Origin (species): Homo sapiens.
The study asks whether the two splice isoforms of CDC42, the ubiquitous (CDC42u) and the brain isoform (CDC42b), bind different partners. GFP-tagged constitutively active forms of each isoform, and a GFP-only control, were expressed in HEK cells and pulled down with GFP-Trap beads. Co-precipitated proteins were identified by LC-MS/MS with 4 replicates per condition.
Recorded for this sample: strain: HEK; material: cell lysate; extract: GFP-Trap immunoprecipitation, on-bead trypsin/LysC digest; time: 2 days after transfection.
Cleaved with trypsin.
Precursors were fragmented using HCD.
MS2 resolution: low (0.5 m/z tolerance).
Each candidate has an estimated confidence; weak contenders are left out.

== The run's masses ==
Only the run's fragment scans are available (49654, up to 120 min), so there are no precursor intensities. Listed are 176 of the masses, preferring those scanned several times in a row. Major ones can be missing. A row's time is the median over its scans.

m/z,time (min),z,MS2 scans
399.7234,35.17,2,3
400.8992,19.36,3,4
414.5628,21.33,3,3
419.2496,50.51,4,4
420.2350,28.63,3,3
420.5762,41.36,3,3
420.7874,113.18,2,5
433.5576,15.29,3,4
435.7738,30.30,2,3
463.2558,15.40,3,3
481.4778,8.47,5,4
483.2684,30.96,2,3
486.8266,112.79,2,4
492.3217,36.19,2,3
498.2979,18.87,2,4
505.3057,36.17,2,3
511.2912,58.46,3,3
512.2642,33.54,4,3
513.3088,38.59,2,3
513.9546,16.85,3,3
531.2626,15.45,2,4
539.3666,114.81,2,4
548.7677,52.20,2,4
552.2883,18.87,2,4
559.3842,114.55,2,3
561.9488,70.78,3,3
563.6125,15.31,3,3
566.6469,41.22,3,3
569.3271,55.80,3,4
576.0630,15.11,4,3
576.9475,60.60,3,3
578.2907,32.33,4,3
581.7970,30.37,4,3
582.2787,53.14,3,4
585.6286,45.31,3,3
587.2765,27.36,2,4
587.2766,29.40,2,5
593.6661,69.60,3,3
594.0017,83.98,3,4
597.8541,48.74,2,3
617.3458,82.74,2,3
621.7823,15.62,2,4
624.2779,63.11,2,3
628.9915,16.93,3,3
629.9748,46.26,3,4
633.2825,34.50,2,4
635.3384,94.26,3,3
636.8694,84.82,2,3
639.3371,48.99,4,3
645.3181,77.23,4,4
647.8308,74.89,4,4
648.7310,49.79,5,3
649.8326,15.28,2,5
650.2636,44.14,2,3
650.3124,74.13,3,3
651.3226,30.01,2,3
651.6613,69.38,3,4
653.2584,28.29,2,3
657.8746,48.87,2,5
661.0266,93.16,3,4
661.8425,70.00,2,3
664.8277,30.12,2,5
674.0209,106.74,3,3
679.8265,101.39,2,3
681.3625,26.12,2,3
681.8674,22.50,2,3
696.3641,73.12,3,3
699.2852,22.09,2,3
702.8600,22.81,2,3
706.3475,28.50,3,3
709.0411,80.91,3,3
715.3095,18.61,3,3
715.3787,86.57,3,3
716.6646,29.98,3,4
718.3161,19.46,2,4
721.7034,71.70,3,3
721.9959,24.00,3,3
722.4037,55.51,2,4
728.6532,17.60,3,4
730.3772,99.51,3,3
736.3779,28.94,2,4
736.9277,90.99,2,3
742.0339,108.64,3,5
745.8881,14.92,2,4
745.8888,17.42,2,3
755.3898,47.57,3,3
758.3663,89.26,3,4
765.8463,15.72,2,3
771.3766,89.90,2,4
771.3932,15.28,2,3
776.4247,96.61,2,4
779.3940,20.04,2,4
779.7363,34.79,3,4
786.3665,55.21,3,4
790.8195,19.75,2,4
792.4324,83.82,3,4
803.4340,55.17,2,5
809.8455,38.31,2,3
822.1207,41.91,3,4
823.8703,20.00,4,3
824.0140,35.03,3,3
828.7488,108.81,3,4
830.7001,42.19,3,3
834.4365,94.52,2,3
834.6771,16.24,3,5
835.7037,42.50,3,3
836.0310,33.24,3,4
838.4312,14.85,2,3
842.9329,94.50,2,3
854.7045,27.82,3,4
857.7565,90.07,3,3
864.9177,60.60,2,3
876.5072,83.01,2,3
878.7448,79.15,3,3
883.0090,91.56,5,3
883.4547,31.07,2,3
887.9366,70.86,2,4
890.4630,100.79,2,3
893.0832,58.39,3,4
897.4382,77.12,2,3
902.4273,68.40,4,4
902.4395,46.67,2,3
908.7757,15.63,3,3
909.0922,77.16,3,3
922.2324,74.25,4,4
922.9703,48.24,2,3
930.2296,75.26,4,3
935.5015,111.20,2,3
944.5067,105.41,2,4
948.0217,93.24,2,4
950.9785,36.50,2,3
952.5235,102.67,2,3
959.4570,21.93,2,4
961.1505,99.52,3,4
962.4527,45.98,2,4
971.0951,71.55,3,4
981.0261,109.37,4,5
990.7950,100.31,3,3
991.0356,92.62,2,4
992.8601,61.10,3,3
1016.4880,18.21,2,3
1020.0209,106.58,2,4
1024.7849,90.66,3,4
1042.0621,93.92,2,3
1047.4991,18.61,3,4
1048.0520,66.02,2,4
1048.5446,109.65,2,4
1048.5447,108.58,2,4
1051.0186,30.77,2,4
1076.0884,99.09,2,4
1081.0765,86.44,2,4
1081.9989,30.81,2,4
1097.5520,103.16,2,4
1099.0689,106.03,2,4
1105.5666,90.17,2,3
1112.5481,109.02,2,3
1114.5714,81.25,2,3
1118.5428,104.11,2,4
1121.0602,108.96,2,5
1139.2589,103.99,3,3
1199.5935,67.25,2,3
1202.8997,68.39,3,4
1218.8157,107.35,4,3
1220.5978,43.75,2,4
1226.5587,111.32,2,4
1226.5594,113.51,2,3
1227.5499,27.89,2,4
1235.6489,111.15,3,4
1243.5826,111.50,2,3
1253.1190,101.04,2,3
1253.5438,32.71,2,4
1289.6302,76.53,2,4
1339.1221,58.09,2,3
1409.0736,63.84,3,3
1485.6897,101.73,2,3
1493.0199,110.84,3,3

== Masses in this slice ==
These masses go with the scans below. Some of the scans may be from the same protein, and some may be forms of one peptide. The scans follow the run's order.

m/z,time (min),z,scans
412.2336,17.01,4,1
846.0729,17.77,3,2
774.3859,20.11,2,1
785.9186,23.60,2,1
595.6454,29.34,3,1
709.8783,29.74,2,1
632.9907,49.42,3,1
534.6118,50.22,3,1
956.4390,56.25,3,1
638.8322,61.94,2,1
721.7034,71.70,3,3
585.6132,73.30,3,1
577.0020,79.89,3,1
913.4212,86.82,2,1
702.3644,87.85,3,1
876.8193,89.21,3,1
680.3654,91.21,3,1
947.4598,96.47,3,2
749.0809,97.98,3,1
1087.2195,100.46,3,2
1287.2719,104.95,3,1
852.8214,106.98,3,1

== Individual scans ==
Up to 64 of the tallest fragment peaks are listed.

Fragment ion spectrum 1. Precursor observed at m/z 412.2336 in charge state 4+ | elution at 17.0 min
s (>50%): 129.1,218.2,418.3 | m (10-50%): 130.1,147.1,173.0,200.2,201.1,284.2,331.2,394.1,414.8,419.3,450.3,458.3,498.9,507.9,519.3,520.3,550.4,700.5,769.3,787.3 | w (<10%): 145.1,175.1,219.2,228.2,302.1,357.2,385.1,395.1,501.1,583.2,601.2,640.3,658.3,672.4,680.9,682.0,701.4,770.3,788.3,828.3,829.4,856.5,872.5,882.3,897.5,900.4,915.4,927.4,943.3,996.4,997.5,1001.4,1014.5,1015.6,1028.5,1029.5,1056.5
Peptide matches:
- VKEAERDVSLTSLAK (confidence 0.99)
Protein: Gem-associated protein 4 (GEMIN4, P57678)
Identified fragments: 147.1 is y1 | 218.2 is y2 | 331.2 is y3 | 418.3 is y4 | 519.3 is y5 | 228.2 is b2 | 357.2 is b3 | 828.3 is b7 | 414.8 is b7^2 | 927.4 is b8 | 1014.5 is b9 | 507.9 is b9^2 | 658.3 is b12^2 | 129.1 is y1-18 | 201.1 is y2-17 | 458.3 is y9-18^2 | 498.9 is b9-18^2 | 419.3 is y4 isotope | 520.3 is y5 isotope | 829.4 is b7 isotope | 1015.6 is b9 isotope

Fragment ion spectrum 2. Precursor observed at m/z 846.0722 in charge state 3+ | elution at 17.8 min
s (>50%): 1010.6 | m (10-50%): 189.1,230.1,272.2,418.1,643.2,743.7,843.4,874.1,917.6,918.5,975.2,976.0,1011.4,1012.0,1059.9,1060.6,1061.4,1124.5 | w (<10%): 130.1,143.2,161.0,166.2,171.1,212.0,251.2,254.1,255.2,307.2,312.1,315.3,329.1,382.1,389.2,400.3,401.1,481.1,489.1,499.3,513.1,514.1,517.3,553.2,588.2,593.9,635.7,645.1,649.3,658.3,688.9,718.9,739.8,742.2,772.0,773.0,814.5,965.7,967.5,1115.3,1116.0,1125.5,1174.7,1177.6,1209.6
Peptide matches:
- STTQVADSGYQRGENVTVENQPR (confidence 0.99)
Protein: Exocyst complex component 4 (EXOC4, Q96A65)
Identified fragments: 272.2 is y2 | 514.1 is y4 | 643.2 is y5 | 742.2 is y6 | 843.4 is y7 | 874.1 is y15^2 | 917.6 is y16^2 | 975.2 is y17^2 | 1010.6 is y18^2 | 1174.7 is y21^2 | 189.1 is b2 | 418.1 is b4 | 517.3 is b5 | 588.2 is b6 | 1012.0 is b19^2 | 254.1 is y2-18 | 382.1 is y3-18 | 171.1 is b2-18 | 499.3 is b5-18 | 161.0 is a2 | 1059.9 is y19^2 or b20-18^2

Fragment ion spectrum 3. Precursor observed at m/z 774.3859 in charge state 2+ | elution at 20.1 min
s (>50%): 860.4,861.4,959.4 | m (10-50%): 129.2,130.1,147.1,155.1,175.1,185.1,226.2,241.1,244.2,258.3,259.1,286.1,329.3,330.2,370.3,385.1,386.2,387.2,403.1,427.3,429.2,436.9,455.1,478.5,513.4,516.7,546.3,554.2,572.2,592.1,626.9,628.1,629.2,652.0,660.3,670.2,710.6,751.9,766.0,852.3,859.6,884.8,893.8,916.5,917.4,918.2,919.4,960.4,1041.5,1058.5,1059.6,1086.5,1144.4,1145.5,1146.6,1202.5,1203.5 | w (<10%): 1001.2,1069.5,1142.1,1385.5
Peptide matches:
- SGSNGSVVSLEQQQK (confidence 0.98)
Protein: Kinesin-like protein KIF7 (KIF7, Q2M1P5)
Identified fragments: 147.1 is y1 | 660.3 is y5 | 860.4 is y7 | 959.4 is y8 | 1058.5 is y9 | 1202.5 is y11 | 403.1 is b5 | 1041.5 is y9-17 | 1385.5 is y13-18 | 385.1 is b5-18 | 572.2 is b7-17 | 670.2 is b8-18 | 1145.5 is y10 or b12 | 861.4 is y7 isotope | 960.4 is y8 isotope | 1059.6 is y9 isotope | 1203.5 is y11 isotope

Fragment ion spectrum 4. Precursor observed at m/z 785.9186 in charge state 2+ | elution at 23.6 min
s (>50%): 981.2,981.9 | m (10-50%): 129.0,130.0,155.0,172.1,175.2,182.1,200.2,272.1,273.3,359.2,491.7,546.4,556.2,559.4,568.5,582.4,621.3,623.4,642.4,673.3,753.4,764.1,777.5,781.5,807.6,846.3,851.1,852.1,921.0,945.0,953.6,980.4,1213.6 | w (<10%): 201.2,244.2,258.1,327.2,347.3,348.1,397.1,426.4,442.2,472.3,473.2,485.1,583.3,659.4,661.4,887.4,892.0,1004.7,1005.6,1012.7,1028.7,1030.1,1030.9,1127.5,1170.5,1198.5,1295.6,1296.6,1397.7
Peptide matches: no peptide assigned

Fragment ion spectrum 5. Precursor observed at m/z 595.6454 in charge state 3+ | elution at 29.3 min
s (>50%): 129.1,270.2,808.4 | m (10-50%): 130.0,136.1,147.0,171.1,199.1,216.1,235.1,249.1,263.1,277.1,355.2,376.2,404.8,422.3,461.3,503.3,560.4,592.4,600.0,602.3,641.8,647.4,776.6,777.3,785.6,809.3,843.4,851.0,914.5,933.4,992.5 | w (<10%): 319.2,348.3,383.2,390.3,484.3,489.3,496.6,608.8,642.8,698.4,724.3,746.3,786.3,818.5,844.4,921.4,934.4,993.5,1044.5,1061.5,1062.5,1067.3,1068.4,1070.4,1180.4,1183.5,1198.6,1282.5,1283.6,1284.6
Peptide matches:
- SKEELHQDCLVLATAK (confidence 0.90)
Protein: Gem-associated protein 5 (GEMIN5, Q8TEQ6)
Identified fragments: 147.0 is y1 | 319.2 is y3 | 390.3 is y4 | 503.3 is y5 | 602.3 is y6 | 818.5 is y8 | 933.4 is y9 | 1061.5 is y10 | 1198.6 is y11 | 600.0 is y11^2 | 785.6 is y14^2 | 216.1 is b2 | 724.3 is b6 | 484.3 is b8^2 | 1070.4 is b9 | 1183.5 is b10 | 592.4 is b10^2 | 1282.5 is b11 | 641.8 is b11^2 | 129.1 is y1-18 | 1044.5 is y10-17 | 1180.4 is y11-18 | 647.4 is y12-18^2 | 199.1 is b2-17 | 934.4 is y9 isotope | 1062.5 is y10 isotope | 1283.6 is b11 isotope

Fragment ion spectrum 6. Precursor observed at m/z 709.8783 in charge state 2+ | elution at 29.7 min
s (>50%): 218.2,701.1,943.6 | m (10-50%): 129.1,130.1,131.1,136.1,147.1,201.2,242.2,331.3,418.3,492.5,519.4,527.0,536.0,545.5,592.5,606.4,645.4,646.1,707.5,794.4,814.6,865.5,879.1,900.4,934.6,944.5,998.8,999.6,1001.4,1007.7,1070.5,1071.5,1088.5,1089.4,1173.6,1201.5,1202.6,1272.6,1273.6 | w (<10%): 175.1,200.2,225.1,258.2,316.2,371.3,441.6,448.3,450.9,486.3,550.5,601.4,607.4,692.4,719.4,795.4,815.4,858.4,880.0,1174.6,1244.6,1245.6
Relative to scan 1, the neutral mass is about 227.16 Da lighter. Shared peaks include scan 1's y1, y2, y3, y4 and y5.
Peptide matches:
- EAERDVSLTSLAK (confidence 0.99)
Protein: Gem-associated protein 4 (GEMIN4, P57678)
Identified fragments: 147.1 is y1 | 218.2 is y2 | 331.3 is y3 | 418.3 is y4 | 519.4 is y5 | 719.4 is y7 | 545.5 is y10^2 | 645.4 is y12^2 | 201.2 is b2 | 486.3 is b4 | 900.4 is b8 | 450.9 is b8^2 | 1001.4 is b9 | 1088.5 is b10 | 1201.5 is b11 | 1272.6 is b12 | 129.1 is y1-18 | 441.6 is b8-18^2 | 1070.5 is b10-18 | 1173.6 is a11 | 1244.6 is a12 | 701.1 is prec-18^2 | 1089.4 is b10 isotope | 1202.6 is b11 isotope | 1273.6 is b12 isotope

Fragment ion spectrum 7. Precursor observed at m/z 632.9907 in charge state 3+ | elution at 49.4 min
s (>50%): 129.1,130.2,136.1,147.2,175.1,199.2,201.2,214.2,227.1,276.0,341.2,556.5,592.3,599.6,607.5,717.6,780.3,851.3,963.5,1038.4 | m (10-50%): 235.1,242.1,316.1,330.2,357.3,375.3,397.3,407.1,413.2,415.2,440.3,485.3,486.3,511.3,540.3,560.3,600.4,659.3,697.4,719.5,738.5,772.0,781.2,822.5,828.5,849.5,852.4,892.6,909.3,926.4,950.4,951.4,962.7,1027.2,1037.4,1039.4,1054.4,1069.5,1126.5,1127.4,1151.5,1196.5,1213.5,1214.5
Peptide matches:
- QLITDISGSGNNWAVGHK (confidence 0.95)
Protein: Tubulin epsilon chain (TUBE1, Q9UJT0)
Identified fragments: 147.2 is y1 | 341.2 is y3 | 440.3 is y4 | 511.3 is y5 | 697.4 is y6 | 1069.5 is y10 | 1126.5 is y11 | 1213.5 is y12 | 607.5 is y12^2 | 772.0 is y15^2 | 242.1 is b2 | 129.1 is y1-18 | 1196.5 is y12-17 | 214.2 is a2 | 828.5 is b8 or y16^2 | 1127.4 is y11 isotope | 1214.5 is y12 isotope

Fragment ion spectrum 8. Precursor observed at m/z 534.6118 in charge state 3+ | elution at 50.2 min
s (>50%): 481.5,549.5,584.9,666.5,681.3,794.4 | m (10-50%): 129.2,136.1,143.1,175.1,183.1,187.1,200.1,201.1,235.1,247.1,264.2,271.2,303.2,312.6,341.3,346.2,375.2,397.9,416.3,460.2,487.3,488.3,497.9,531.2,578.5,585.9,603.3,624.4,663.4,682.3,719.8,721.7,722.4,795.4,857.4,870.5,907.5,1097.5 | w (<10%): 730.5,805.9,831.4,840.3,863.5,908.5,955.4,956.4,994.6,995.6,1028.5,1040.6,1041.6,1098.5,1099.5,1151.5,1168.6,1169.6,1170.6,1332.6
Peptide matches:
- AAQYACSLLGHALQR (confidence 0.90)
Protein: Peroxisomal membrane protein 11B (PEX11B, O96011)
Identified fragments: 175.1 is y1 | 303.2 is y2 | 416.3 is y3 | 487.3 is y4 | 624.4 is y5 | 312.6 is y5^2 | 681.3 is y6 | 341.3 is y6^2 | 794.4 is y7 | 397.9 is y7^2 | 907.5 is y8 | 994.6 is y9 | 497.9 is y9^2 | 549.5 is y10^2 | 1168.6 is y11 | 584.9 is y11^2 | 666.5 is y12^2 | 730.5 is y13^2 | 143.1 is b2 | 271.2 is b3 | 663.4 is y6-18 | 1097.5 is y10 or b11-18 | 136.1 is immonium Y | 488.3 is y4 isotope | 682.3 is y6 isotope | 795.4 is y7 isotope | 908.5 is y8 isotope

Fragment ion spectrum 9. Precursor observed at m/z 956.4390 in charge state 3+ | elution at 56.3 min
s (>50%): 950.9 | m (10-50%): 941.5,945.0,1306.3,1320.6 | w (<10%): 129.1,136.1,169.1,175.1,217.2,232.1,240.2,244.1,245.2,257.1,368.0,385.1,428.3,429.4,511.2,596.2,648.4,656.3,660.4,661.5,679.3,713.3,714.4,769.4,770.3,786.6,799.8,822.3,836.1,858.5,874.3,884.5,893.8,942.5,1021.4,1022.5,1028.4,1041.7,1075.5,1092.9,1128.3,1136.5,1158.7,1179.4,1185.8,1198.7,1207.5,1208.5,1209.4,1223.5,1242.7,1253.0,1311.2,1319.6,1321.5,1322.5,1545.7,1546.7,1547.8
Peptide matches:
- QQQLDAERLDSYVNADHDLYCNTR (confidence 0.90)
Protein: Gem-associated protein 8 (GEMIN8, Q9NWZ8)
Identified fragments: 175.1 is y1 | 769.4 is y6 | 1021.4 is y8 | 511.2 is y8^2 | 1136.5 is y9 | 1207.5 is y10 | 661.5 is y11^2 | 836.1 is y14^2 | 1185.8 is y20^2 | 1306.3 is y22^2 | 257.1 is b2 | 129.1 is b2^2 | 1546.7 is b13 | 240.2 is b2-17 | 136.1 is immonium Y | 770.3 is y6 isotope | 1022.5 is y8 isotope | 1208.5 is y10 isotope | 1547.8 is b13 isotope

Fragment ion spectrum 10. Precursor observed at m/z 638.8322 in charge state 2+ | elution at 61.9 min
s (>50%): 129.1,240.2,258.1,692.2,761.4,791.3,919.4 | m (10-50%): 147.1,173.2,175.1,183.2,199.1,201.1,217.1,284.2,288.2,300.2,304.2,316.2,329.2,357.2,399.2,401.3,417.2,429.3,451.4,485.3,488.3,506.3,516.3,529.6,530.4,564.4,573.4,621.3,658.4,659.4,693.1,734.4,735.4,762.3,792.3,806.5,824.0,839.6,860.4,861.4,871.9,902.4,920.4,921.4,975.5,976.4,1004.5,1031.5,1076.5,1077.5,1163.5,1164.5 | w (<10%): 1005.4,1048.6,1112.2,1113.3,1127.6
Peptide matches:
- LSTDVCEQILR (confidence 0.90)
Protein: F-actin-uncapping protein LRRC16A (CARMIL1, Q5VZK9)
Identified fragments: 175.1 is y1 | 288.2 is y2 | 401.3 is y3 | 658.4 is y5 | 761.4 is y6 | 860.4 is y7 | 975.5 is y8 | 1076.5 is y9 | 1163.5 is y10 | 201.1 is b2 | 417.2 is b4 | 516.3 is b5 | 183.2 is b2-18 | 284.2 is b3-18 | 399.2 is b4-18 | 173.2 is a2 | 488.3 is y8^2 or a5 | 762.3 is y6 isotope | 861.4 is y7 isotope | 1077.5 is y9 isotope | 1164.5 is y10 isotope

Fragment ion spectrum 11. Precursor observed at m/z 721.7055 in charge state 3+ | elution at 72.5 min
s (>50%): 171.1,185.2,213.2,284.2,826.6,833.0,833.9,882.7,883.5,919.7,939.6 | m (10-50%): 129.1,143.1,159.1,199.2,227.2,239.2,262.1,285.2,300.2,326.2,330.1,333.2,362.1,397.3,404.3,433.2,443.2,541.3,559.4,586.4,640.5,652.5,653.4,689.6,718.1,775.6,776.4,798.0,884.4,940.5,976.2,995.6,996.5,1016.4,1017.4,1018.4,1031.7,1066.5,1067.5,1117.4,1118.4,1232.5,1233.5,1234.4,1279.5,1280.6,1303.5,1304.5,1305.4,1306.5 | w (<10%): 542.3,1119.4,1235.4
Peptide matches:
- LVIWGTDVNVAACKENFQR (confidence 0.90)
Protein: DNA replication licensing factor MCM4 (MCM4, P33991)
Identified fragments: 995.6 is y8 | 1066.5 is y9 | 1279.5 is y11 | 640.5 is y11^2 | 798.0 is y14^2 | 826.6 is y15^2 | 919.7 is y16^2 | 976.2 is y17^2 | 213.2 is b2 | 326.2 is b3 | 433.2 is y3-17 | 185.2 is a2 | 541.3 is a5 | 159.1 is immonium W | 1067.5 is y9 isotope | 1280.6 is y11 isotope

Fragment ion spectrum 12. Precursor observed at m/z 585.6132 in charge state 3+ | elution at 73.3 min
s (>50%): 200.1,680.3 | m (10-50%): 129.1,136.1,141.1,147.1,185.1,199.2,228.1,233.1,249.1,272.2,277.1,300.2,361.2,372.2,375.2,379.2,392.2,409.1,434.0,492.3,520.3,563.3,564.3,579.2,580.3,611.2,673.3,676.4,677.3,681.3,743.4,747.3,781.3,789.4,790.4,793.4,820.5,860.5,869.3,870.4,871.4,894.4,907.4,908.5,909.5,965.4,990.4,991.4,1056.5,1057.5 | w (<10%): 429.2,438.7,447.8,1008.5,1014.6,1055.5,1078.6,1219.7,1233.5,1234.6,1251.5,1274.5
Peptide matches:
- NLFEDQNTLTSICEK (confidence 0.90)
Protein: Exportin-2 (CSE1L, P55060)
Identified fragments: 147.1 is y1 | 379.2 is y3 | 492.3 is y4 | 579.2 is y5 | 680.3 is y6 | 793.4 is y7 | 894.4 is y8 | 447.8 is y8^2 | 1008.5 is y9 | 1251.5 is y11 | 228.1 is b2 | 375.2 is b3 | 747.3 is b6 | 129.1 is y1-18 | 361.2 is y3-18 | 438.7 is y8-18^2 | 990.4 is y9-18 | 1233.5 is y11-18 | 1234.6 is y11-17 | 200.1 is a2 | 580.3 is y5 isotope | 681.3 is y6 isotope

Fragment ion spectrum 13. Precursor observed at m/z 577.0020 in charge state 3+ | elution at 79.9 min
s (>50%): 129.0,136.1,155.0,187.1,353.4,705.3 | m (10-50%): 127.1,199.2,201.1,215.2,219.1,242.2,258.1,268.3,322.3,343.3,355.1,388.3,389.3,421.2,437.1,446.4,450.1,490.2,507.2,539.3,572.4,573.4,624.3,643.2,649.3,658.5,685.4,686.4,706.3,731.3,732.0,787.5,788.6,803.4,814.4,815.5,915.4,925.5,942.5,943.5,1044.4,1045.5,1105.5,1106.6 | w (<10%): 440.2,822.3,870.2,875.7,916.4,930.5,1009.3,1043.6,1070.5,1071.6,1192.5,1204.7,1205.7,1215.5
Peptide matches:
- GPIEQVYQEIAILKK (confidence 0.99)
Protein: Calcium/calmodulin-dependent protein kinase kinase 2 (CAMKK2, Q96RR4)
Identified fragments: 388.3 is y3 | 572.4 is y5 | 685.4 is y6 | 343.3 is y6^2 | 814.4 is y7 | 942.5 is y8 | 1105.5 is y9 | 1204.7 is y10 | 731.3 is y12^2 | 155.0 is b2 | 199.2 is b4^2 | 624.3 is b6 | 787.5 is b7 | 915.4 is b8 | 1044.4 is b9 | 129.0 is y1-18 | 258.1 is y2-17 | 925.5 is y8-17 | 507.2 is b5-18 | 127.1 is a2 | 136.1 is immonium Y | 573.4 is y5 isotope | 943.5 is y8 isotope | 1045.5 is b9 isotope | 1106.6 is y9 isotope | 1205.7 is y10 isotope

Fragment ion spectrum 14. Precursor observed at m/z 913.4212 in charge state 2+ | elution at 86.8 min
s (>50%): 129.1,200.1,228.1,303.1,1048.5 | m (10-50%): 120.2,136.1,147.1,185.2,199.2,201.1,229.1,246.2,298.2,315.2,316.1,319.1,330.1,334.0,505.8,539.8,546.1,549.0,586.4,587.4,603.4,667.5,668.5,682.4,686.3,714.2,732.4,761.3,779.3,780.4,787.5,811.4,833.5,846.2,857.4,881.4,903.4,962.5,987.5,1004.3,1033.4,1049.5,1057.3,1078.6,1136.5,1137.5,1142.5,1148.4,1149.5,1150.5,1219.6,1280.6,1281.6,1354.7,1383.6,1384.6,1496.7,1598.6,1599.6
Peptide matches:
- NISQCMTPDQLMTLCK (confidence 0.90)
Protein: HEAT repeat-containing protein 3 (HEATR3, Q7Z4Q2)
Identified fragments: 147.1 is y1 | 1048.5 is y9 | 1149.5 is y10 | 1280.6 is y11 | 1383.6 is y12 | 1598.6 is y14 | 228.1 is b2 | 315.2 is b3 | 546.1 is b5 | 129.1 is y1-18 | 298.2 is b3-17 | 761.3 is b7-17 | 857.4 is b8-18 | 200.1 is a2 | 1049.5 is y9 isotope | 1281.6 is y11 isotope | 1384.6 is y12 isotope | 1599.6 is y14 isotope

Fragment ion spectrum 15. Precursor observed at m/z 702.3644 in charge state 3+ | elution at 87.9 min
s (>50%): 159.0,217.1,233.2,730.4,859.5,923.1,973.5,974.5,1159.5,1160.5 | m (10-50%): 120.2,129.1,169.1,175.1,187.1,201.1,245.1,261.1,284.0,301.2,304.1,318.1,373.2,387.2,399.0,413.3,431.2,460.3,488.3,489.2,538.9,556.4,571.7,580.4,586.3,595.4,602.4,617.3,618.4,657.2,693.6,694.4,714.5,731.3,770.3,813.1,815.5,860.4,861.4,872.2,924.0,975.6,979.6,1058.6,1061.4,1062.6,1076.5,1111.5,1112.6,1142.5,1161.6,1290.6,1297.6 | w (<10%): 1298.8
Peptide matches:
- FLSESLMWHISSQVAELK (confidence 0.95)
Protein: Nck-associated protein 1 (NCKAP1, Q9Y2A7)
Identified fragments: 460.3 is y4 | 431.2 is y8^2 | 1111.5 is y10 | 556.4 is y10^2 | 1297.6 is y11 | 923.1 is y16^2 | 979.6 is y17^2 | 261.1 is b2 | 129.1 is y1-18 | 233.2 is a2 | 120.2 is immonium F | 159.0 is immonium W | 1112.6 is y10 isotope | 1298.8 is y11 isotope

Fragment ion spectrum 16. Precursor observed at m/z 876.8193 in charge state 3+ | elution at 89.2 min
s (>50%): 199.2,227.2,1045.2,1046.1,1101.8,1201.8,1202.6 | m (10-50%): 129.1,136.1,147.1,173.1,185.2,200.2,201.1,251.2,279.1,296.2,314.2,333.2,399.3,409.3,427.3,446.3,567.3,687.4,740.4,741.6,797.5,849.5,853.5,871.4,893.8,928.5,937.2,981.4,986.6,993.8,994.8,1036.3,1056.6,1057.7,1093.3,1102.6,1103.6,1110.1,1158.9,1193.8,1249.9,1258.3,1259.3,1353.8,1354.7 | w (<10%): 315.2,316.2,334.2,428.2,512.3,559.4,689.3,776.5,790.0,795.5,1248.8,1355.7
Peptide matches:
- ILSLICNSSSEKPTVQQLQILWK (confidence 0.90)
Protein: Phospholipase A-2-activating protein (PLAA, Q9Y263)
Identified fragments: 147.1 is y1 | 333.2 is y2 | 446.3 is y3 | 559.4 is y4 | 687.4 is y5 | 928.5 is y7 | 1056.6 is y8 | 1353.8 is y11 | 741.6 is y12^2 | 849.5 is y14^2 | 993.8 is y17^2 | 1045.2 is y18^2 | 1101.8 is y19^2 | 1201.8 is y21^2 | 1258.3 is y22^2 | 227.2 is b2 | 314.2 is b3 | 427.3 is b4 | 129.1 is y1-18 | 296.2 is b3-18 | 409.3 is b4-18 | 740.4 is b7-17 | 199.2 is a2 | 399.3 is a4 | 428.2 is b4 isotope | 1057.7 is y8 isotope

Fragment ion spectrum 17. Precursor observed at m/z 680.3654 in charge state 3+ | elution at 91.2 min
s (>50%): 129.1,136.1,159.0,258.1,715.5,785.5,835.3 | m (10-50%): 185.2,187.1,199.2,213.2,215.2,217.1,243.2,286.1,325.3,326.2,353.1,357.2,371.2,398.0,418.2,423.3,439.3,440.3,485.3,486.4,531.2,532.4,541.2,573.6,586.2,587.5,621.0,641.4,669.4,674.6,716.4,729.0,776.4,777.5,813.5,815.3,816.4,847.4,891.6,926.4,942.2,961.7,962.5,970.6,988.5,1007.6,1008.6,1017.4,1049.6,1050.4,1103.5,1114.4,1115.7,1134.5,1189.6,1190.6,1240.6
Peptide matches:
- VGTLVLCLHDSADALLEAAK (confidence 0.90)
Protein: Ceramide synthase 6 (CERS6, Q6ZMG9)
Identified fragments: 418.2 is y4 | 531.2 is y5 | 715.5 is y7 | 988.5 is y10 | 1103.5 is y11 | 1240.6 is y12 | 621.0 is y12^2 | 729.0 is y14^2 | 785.5 is y15^2 | 835.3 is y16^2 | 891.6 is y17^2 | 942.2 is y18^2 | 970.6 is y19^2 | 258.1 is b3 | 371.2 is b4 | 961.7 is y19-18^2 | 353.1 is b4-18 | 129.1 is a2 or y1-18 | 674.6 is prec-18^3 | 716.4 is y7 isotope

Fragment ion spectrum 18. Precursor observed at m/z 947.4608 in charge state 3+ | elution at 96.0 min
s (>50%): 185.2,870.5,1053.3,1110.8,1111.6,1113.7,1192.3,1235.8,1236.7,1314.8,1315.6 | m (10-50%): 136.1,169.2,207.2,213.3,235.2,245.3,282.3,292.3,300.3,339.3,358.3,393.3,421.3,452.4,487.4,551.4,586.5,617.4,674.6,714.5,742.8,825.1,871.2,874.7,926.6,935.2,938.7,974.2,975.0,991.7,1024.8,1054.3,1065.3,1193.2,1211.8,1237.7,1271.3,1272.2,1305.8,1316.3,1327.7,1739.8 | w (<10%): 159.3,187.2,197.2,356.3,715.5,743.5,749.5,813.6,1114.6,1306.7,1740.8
Peptide matches:
- LVSASYDGTAQVWDALREEPLCNFR (confidence 0.90)
Protein: Gem-associated protein 5 (GEMIN5, Q8TEQ6)
Identified fragments: 749.5 is y6 | 674.6 is y11^2 | 825.1 is y13^2 | 874.7 is y14^2 | 938.7 is y15^2 | 974.2 is y16^2 | 1024.8 is y17^2 | 1053.3 is y18^2 | 1110.8 is y19^2 | 1192.3 is y20^2 | 1235.8 is y21^2 | 1271.3 is y22^2 | 1314.8 is y23^2 | 213.3 is b2 | 300.3 is b3 | 1305.8 is y23-18^2 | 282.3 is b3-18 | 185.2 is a2 | 136.1 is immonium Y | 159.3 is immonium W

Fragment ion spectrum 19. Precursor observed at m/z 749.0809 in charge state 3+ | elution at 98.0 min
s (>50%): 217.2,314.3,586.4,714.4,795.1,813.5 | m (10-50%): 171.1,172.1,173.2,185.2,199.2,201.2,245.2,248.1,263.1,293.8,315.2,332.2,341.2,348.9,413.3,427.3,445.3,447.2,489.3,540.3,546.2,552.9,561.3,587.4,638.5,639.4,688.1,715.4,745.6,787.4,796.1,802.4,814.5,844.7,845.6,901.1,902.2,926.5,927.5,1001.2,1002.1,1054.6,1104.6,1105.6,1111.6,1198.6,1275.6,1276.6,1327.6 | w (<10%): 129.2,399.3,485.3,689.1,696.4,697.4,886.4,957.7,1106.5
Peptide matches:
- MLSLLVVDVGNPEEVRLFSK (confidence 0.99)
Protein: Gem-associated protein 4 (GEMIN4, P57678)
Identified fragments: 248.1 is y4^2 | 1104.6 is y9 | 552.9 is y9^2 | 1275.6 is y11 | 638.5 is y11^2 | 688.1 is y12^2 | 745.6 is y13^2 | 795.1 is y14^2 | 844.7 is y15^2 | 901.1 is y16^2 | 957.7 is y17^2 | 1001.2 is y18^2 | 245.2 is b2 | 332.2 is b3 | 445.3 is b4 | 129.2 is y1-18 | 314.3 is b3-18 | 427.3 is b4-18 | 540.3 is b5-18 | 217.2 is a2 | 1105.6 is y9 isotope | 1276.6 is y11 isotope

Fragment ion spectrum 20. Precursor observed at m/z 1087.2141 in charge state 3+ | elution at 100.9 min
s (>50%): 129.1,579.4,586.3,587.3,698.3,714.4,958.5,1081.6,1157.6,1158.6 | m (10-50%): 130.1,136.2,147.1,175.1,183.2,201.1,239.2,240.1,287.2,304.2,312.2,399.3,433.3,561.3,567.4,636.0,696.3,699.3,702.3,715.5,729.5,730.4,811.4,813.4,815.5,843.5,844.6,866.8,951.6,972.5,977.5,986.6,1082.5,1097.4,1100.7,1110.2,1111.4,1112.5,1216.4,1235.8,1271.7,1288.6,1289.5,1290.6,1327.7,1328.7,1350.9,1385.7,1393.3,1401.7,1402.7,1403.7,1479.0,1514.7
Peptide matches:
- RGIQFLQEQGMLGTSVEDIAQFLHQEER (confidence 0.99)
Protein: Brefeldin A-inhibited guanine nucleotide-exchange protein 2 (ARFGEF2, Q9Y6D5)
Identified fragments: 175.1 is y1 | 304.2 is y2 | 433.3 is y3 | 561.3 is y4 | 698.3 is y5 | 811.4 is y6 | 958.5 is y7 | 1385.7 is y11 | 1514.7 is y12 | 843.5 is b7 | 972.5 is b8 | 1100.7 is b9 | 1288.6 is b11 | 1401.7 is b12 | 730.4 is b13^2 | 1479.0 is b26^2 | 287.2 is y2-17 | 977.5 is y17-18^2 | 1271.7 is b11-17 | 129.1 is a1 | 579.4 is b10^2 or y9^2 | 636.0 is y10^2 or b11-18^2 | 986.6 is y17^2 or b18-18^2 | 1157.6 is y9 or b10 | 1081.6 is prec-18^3 | 699.3 is y5 isotope | 1402.7 is b12 isotope

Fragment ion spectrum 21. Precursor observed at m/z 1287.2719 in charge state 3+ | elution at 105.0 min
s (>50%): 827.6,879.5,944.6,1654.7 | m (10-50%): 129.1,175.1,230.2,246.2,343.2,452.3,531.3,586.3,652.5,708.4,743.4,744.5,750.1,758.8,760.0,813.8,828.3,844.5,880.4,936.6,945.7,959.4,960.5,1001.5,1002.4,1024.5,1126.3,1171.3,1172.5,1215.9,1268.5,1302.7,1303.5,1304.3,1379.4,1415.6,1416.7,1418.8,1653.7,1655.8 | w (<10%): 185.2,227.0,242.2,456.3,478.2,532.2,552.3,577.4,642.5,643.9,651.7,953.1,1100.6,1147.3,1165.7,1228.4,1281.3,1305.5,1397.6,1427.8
Peptide matches:
- HGIGLSTSSDSEMITQLLAYTPPQEQ(+0.98)DDTPDWVAR (confidence 0.35)
- HGIGLSTSSDSEMITQLLAYTPPQ(+0.98)EQDDTPDWVAR (confidence 0.35)
- HGIGLSTSSDSEMITQ(+0.98)LLAYTPPQEQDDTPDWVAR (confidence 0.10)
- something else (confidence 0.20)
Same sequence; the site is what is uncertain.
Protein: Amidophosphoribosyltransferase (PPAT, Q06203), if the peptide is right
Identified fragments under the best match: 175.1 is y1 | 246.2 is y2 | 531.3 is y4 | 743.4 is y6 | 844.5 is y7 | 959.4 is y8 | 1654.7 is y14 | 828.3 is y14^2 | 586.3 is b12^2 | 1302.7 is b13 | 1415.6 is b14 | 708.4 is b14^2 | 758.8 is b15^2 | 879.5 is b17^2 | 1024.5 is b11-18 | 1397.6 is b14-18 | 750.1 is b15-18^2 | 478.2 is b5 or b10^2 | 1281.3 is prec-18^3 | 532.2 is y4 isotope | 1303.5 is b13 isotope | 1655.8 is y14 isotope

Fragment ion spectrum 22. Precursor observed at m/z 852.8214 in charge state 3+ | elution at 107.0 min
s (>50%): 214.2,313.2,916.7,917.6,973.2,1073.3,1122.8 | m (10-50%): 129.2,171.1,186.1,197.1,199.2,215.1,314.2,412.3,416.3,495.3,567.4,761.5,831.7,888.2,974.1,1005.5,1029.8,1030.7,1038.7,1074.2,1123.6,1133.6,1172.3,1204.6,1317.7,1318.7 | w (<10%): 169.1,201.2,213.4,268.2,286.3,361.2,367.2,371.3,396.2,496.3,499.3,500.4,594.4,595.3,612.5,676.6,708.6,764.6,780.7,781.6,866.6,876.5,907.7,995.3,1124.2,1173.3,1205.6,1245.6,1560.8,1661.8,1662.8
Peptide matches:
- VNVVSILGITGSVLAKEDGTLETLK (confidence 0.99)
Protein: HEAT repeat-containing protein 3 (HEATR3, Q7Z4Q2)
Identified fragments: 361.2 is y3 | 761.5 is y7 | 876.5 is y8 | 1005.5 is y9 | 1133.6 is y10 | 567.4 is y10^2 | 1204.6 is y11 | 1317.7 is y12 | 1560.8 is y15 | 1661.8 is y16 | 831.7 is y16^2 | 888.2 is y17^2 | 916.7 is y18^2 | 973.2 is y19^2 | 1029.8 is y20^2 | 1073.3 is y21^2 | 1122.8 is y22^2 | 1172.3 is y23^2 | 214.2 is b2 | 313.2 is b3 | 412.3 is b4 | 499.3 is b5 | 612.5 is b6 | 907.7 is y18-18^2 | 197.1 is b2-17 | 594.4 is b6-18 | 764.6 is b8-18 | 186.1 is a2 | 1318.7 is y12 isotope | 1662.8 is y16 isotope

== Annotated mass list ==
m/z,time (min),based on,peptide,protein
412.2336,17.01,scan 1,VKEAERDVSLTSLAK,GEMIN4
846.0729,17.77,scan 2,STTQVADSGYQRGENVTVENQPR,EXOC4
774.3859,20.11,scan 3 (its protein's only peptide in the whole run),SGSNGSVVSLEQQQK,KIF7 (rests on one peptide)
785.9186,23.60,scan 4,no label,-
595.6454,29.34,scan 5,SKEELHQDCLVLATAK,GEMIN5
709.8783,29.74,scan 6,EAERDVSLTSLAK,GEMIN4
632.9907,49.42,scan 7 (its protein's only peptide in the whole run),QLITDISGSGNNWAVGHK,TUBE1 (rests on one peptide)
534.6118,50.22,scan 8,AAQYACSLLGHALQR,PEX11B
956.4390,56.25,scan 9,QQQLDAERLDSYVNADHDLYCNTR,GEMIN8
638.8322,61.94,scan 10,LSTDVCEQILR,CARMIL1
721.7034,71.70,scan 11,LVIWGTDVNVAACKENFQR,MCM4
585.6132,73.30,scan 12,NLFEDQNTLTSICEK,CSE1L
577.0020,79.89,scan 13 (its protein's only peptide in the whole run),GPIEQVYQEIAILKK,CAMKK2 (rests on one peptide)
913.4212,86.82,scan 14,NISQCMTPDQLMTLCK,HEATR3
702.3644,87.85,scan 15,FLSESLMWHISSQVAELK,NCKAP1
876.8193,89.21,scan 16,ILSLICNSSSEKPTVQQLQILWK,PLAA
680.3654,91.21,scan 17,VGTLVLCLHDSADALLEAAK,CERS6
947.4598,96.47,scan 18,LVSASYDGTAQVWDALREEPLCNFR,GEMIN5
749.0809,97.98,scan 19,MLSLLVVDVGNPEEVRLFSK,GEMIN4
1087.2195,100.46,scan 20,RGIQFLQEQGMLGTSVEDIAQFLHQEER,ARFGEF2
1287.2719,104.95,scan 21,HGIGLSTSSDSEMITQLLAYTPPQEQ(+0.98)DDTPDWVAR (only a guess),"PPAT, if the peptide is right"
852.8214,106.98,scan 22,VNVVSILGITGSVLAKEDGTLETLK,HEATR3

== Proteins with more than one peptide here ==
- Scans 1, 6 and 19: 3 peptides of Gem-associated protein 4 (GEMIN4, P57678). These scans cover residues 293-307 and 832-851 of its 1058 residues.
- Scans 5 and 18: 2 peptides of Gem-associated protein 5 (GEMIN5, Q8TEQ6). These scans cover residues 655-679 and 859-874 of its 1508 residues.
- Scans 14 and 22: 2 peptides of HEAT repeat-containing protein 3 (HEATR3, Q7Z4Q2). These scans cover residues 530-545 and 557-581 of its 680 residues.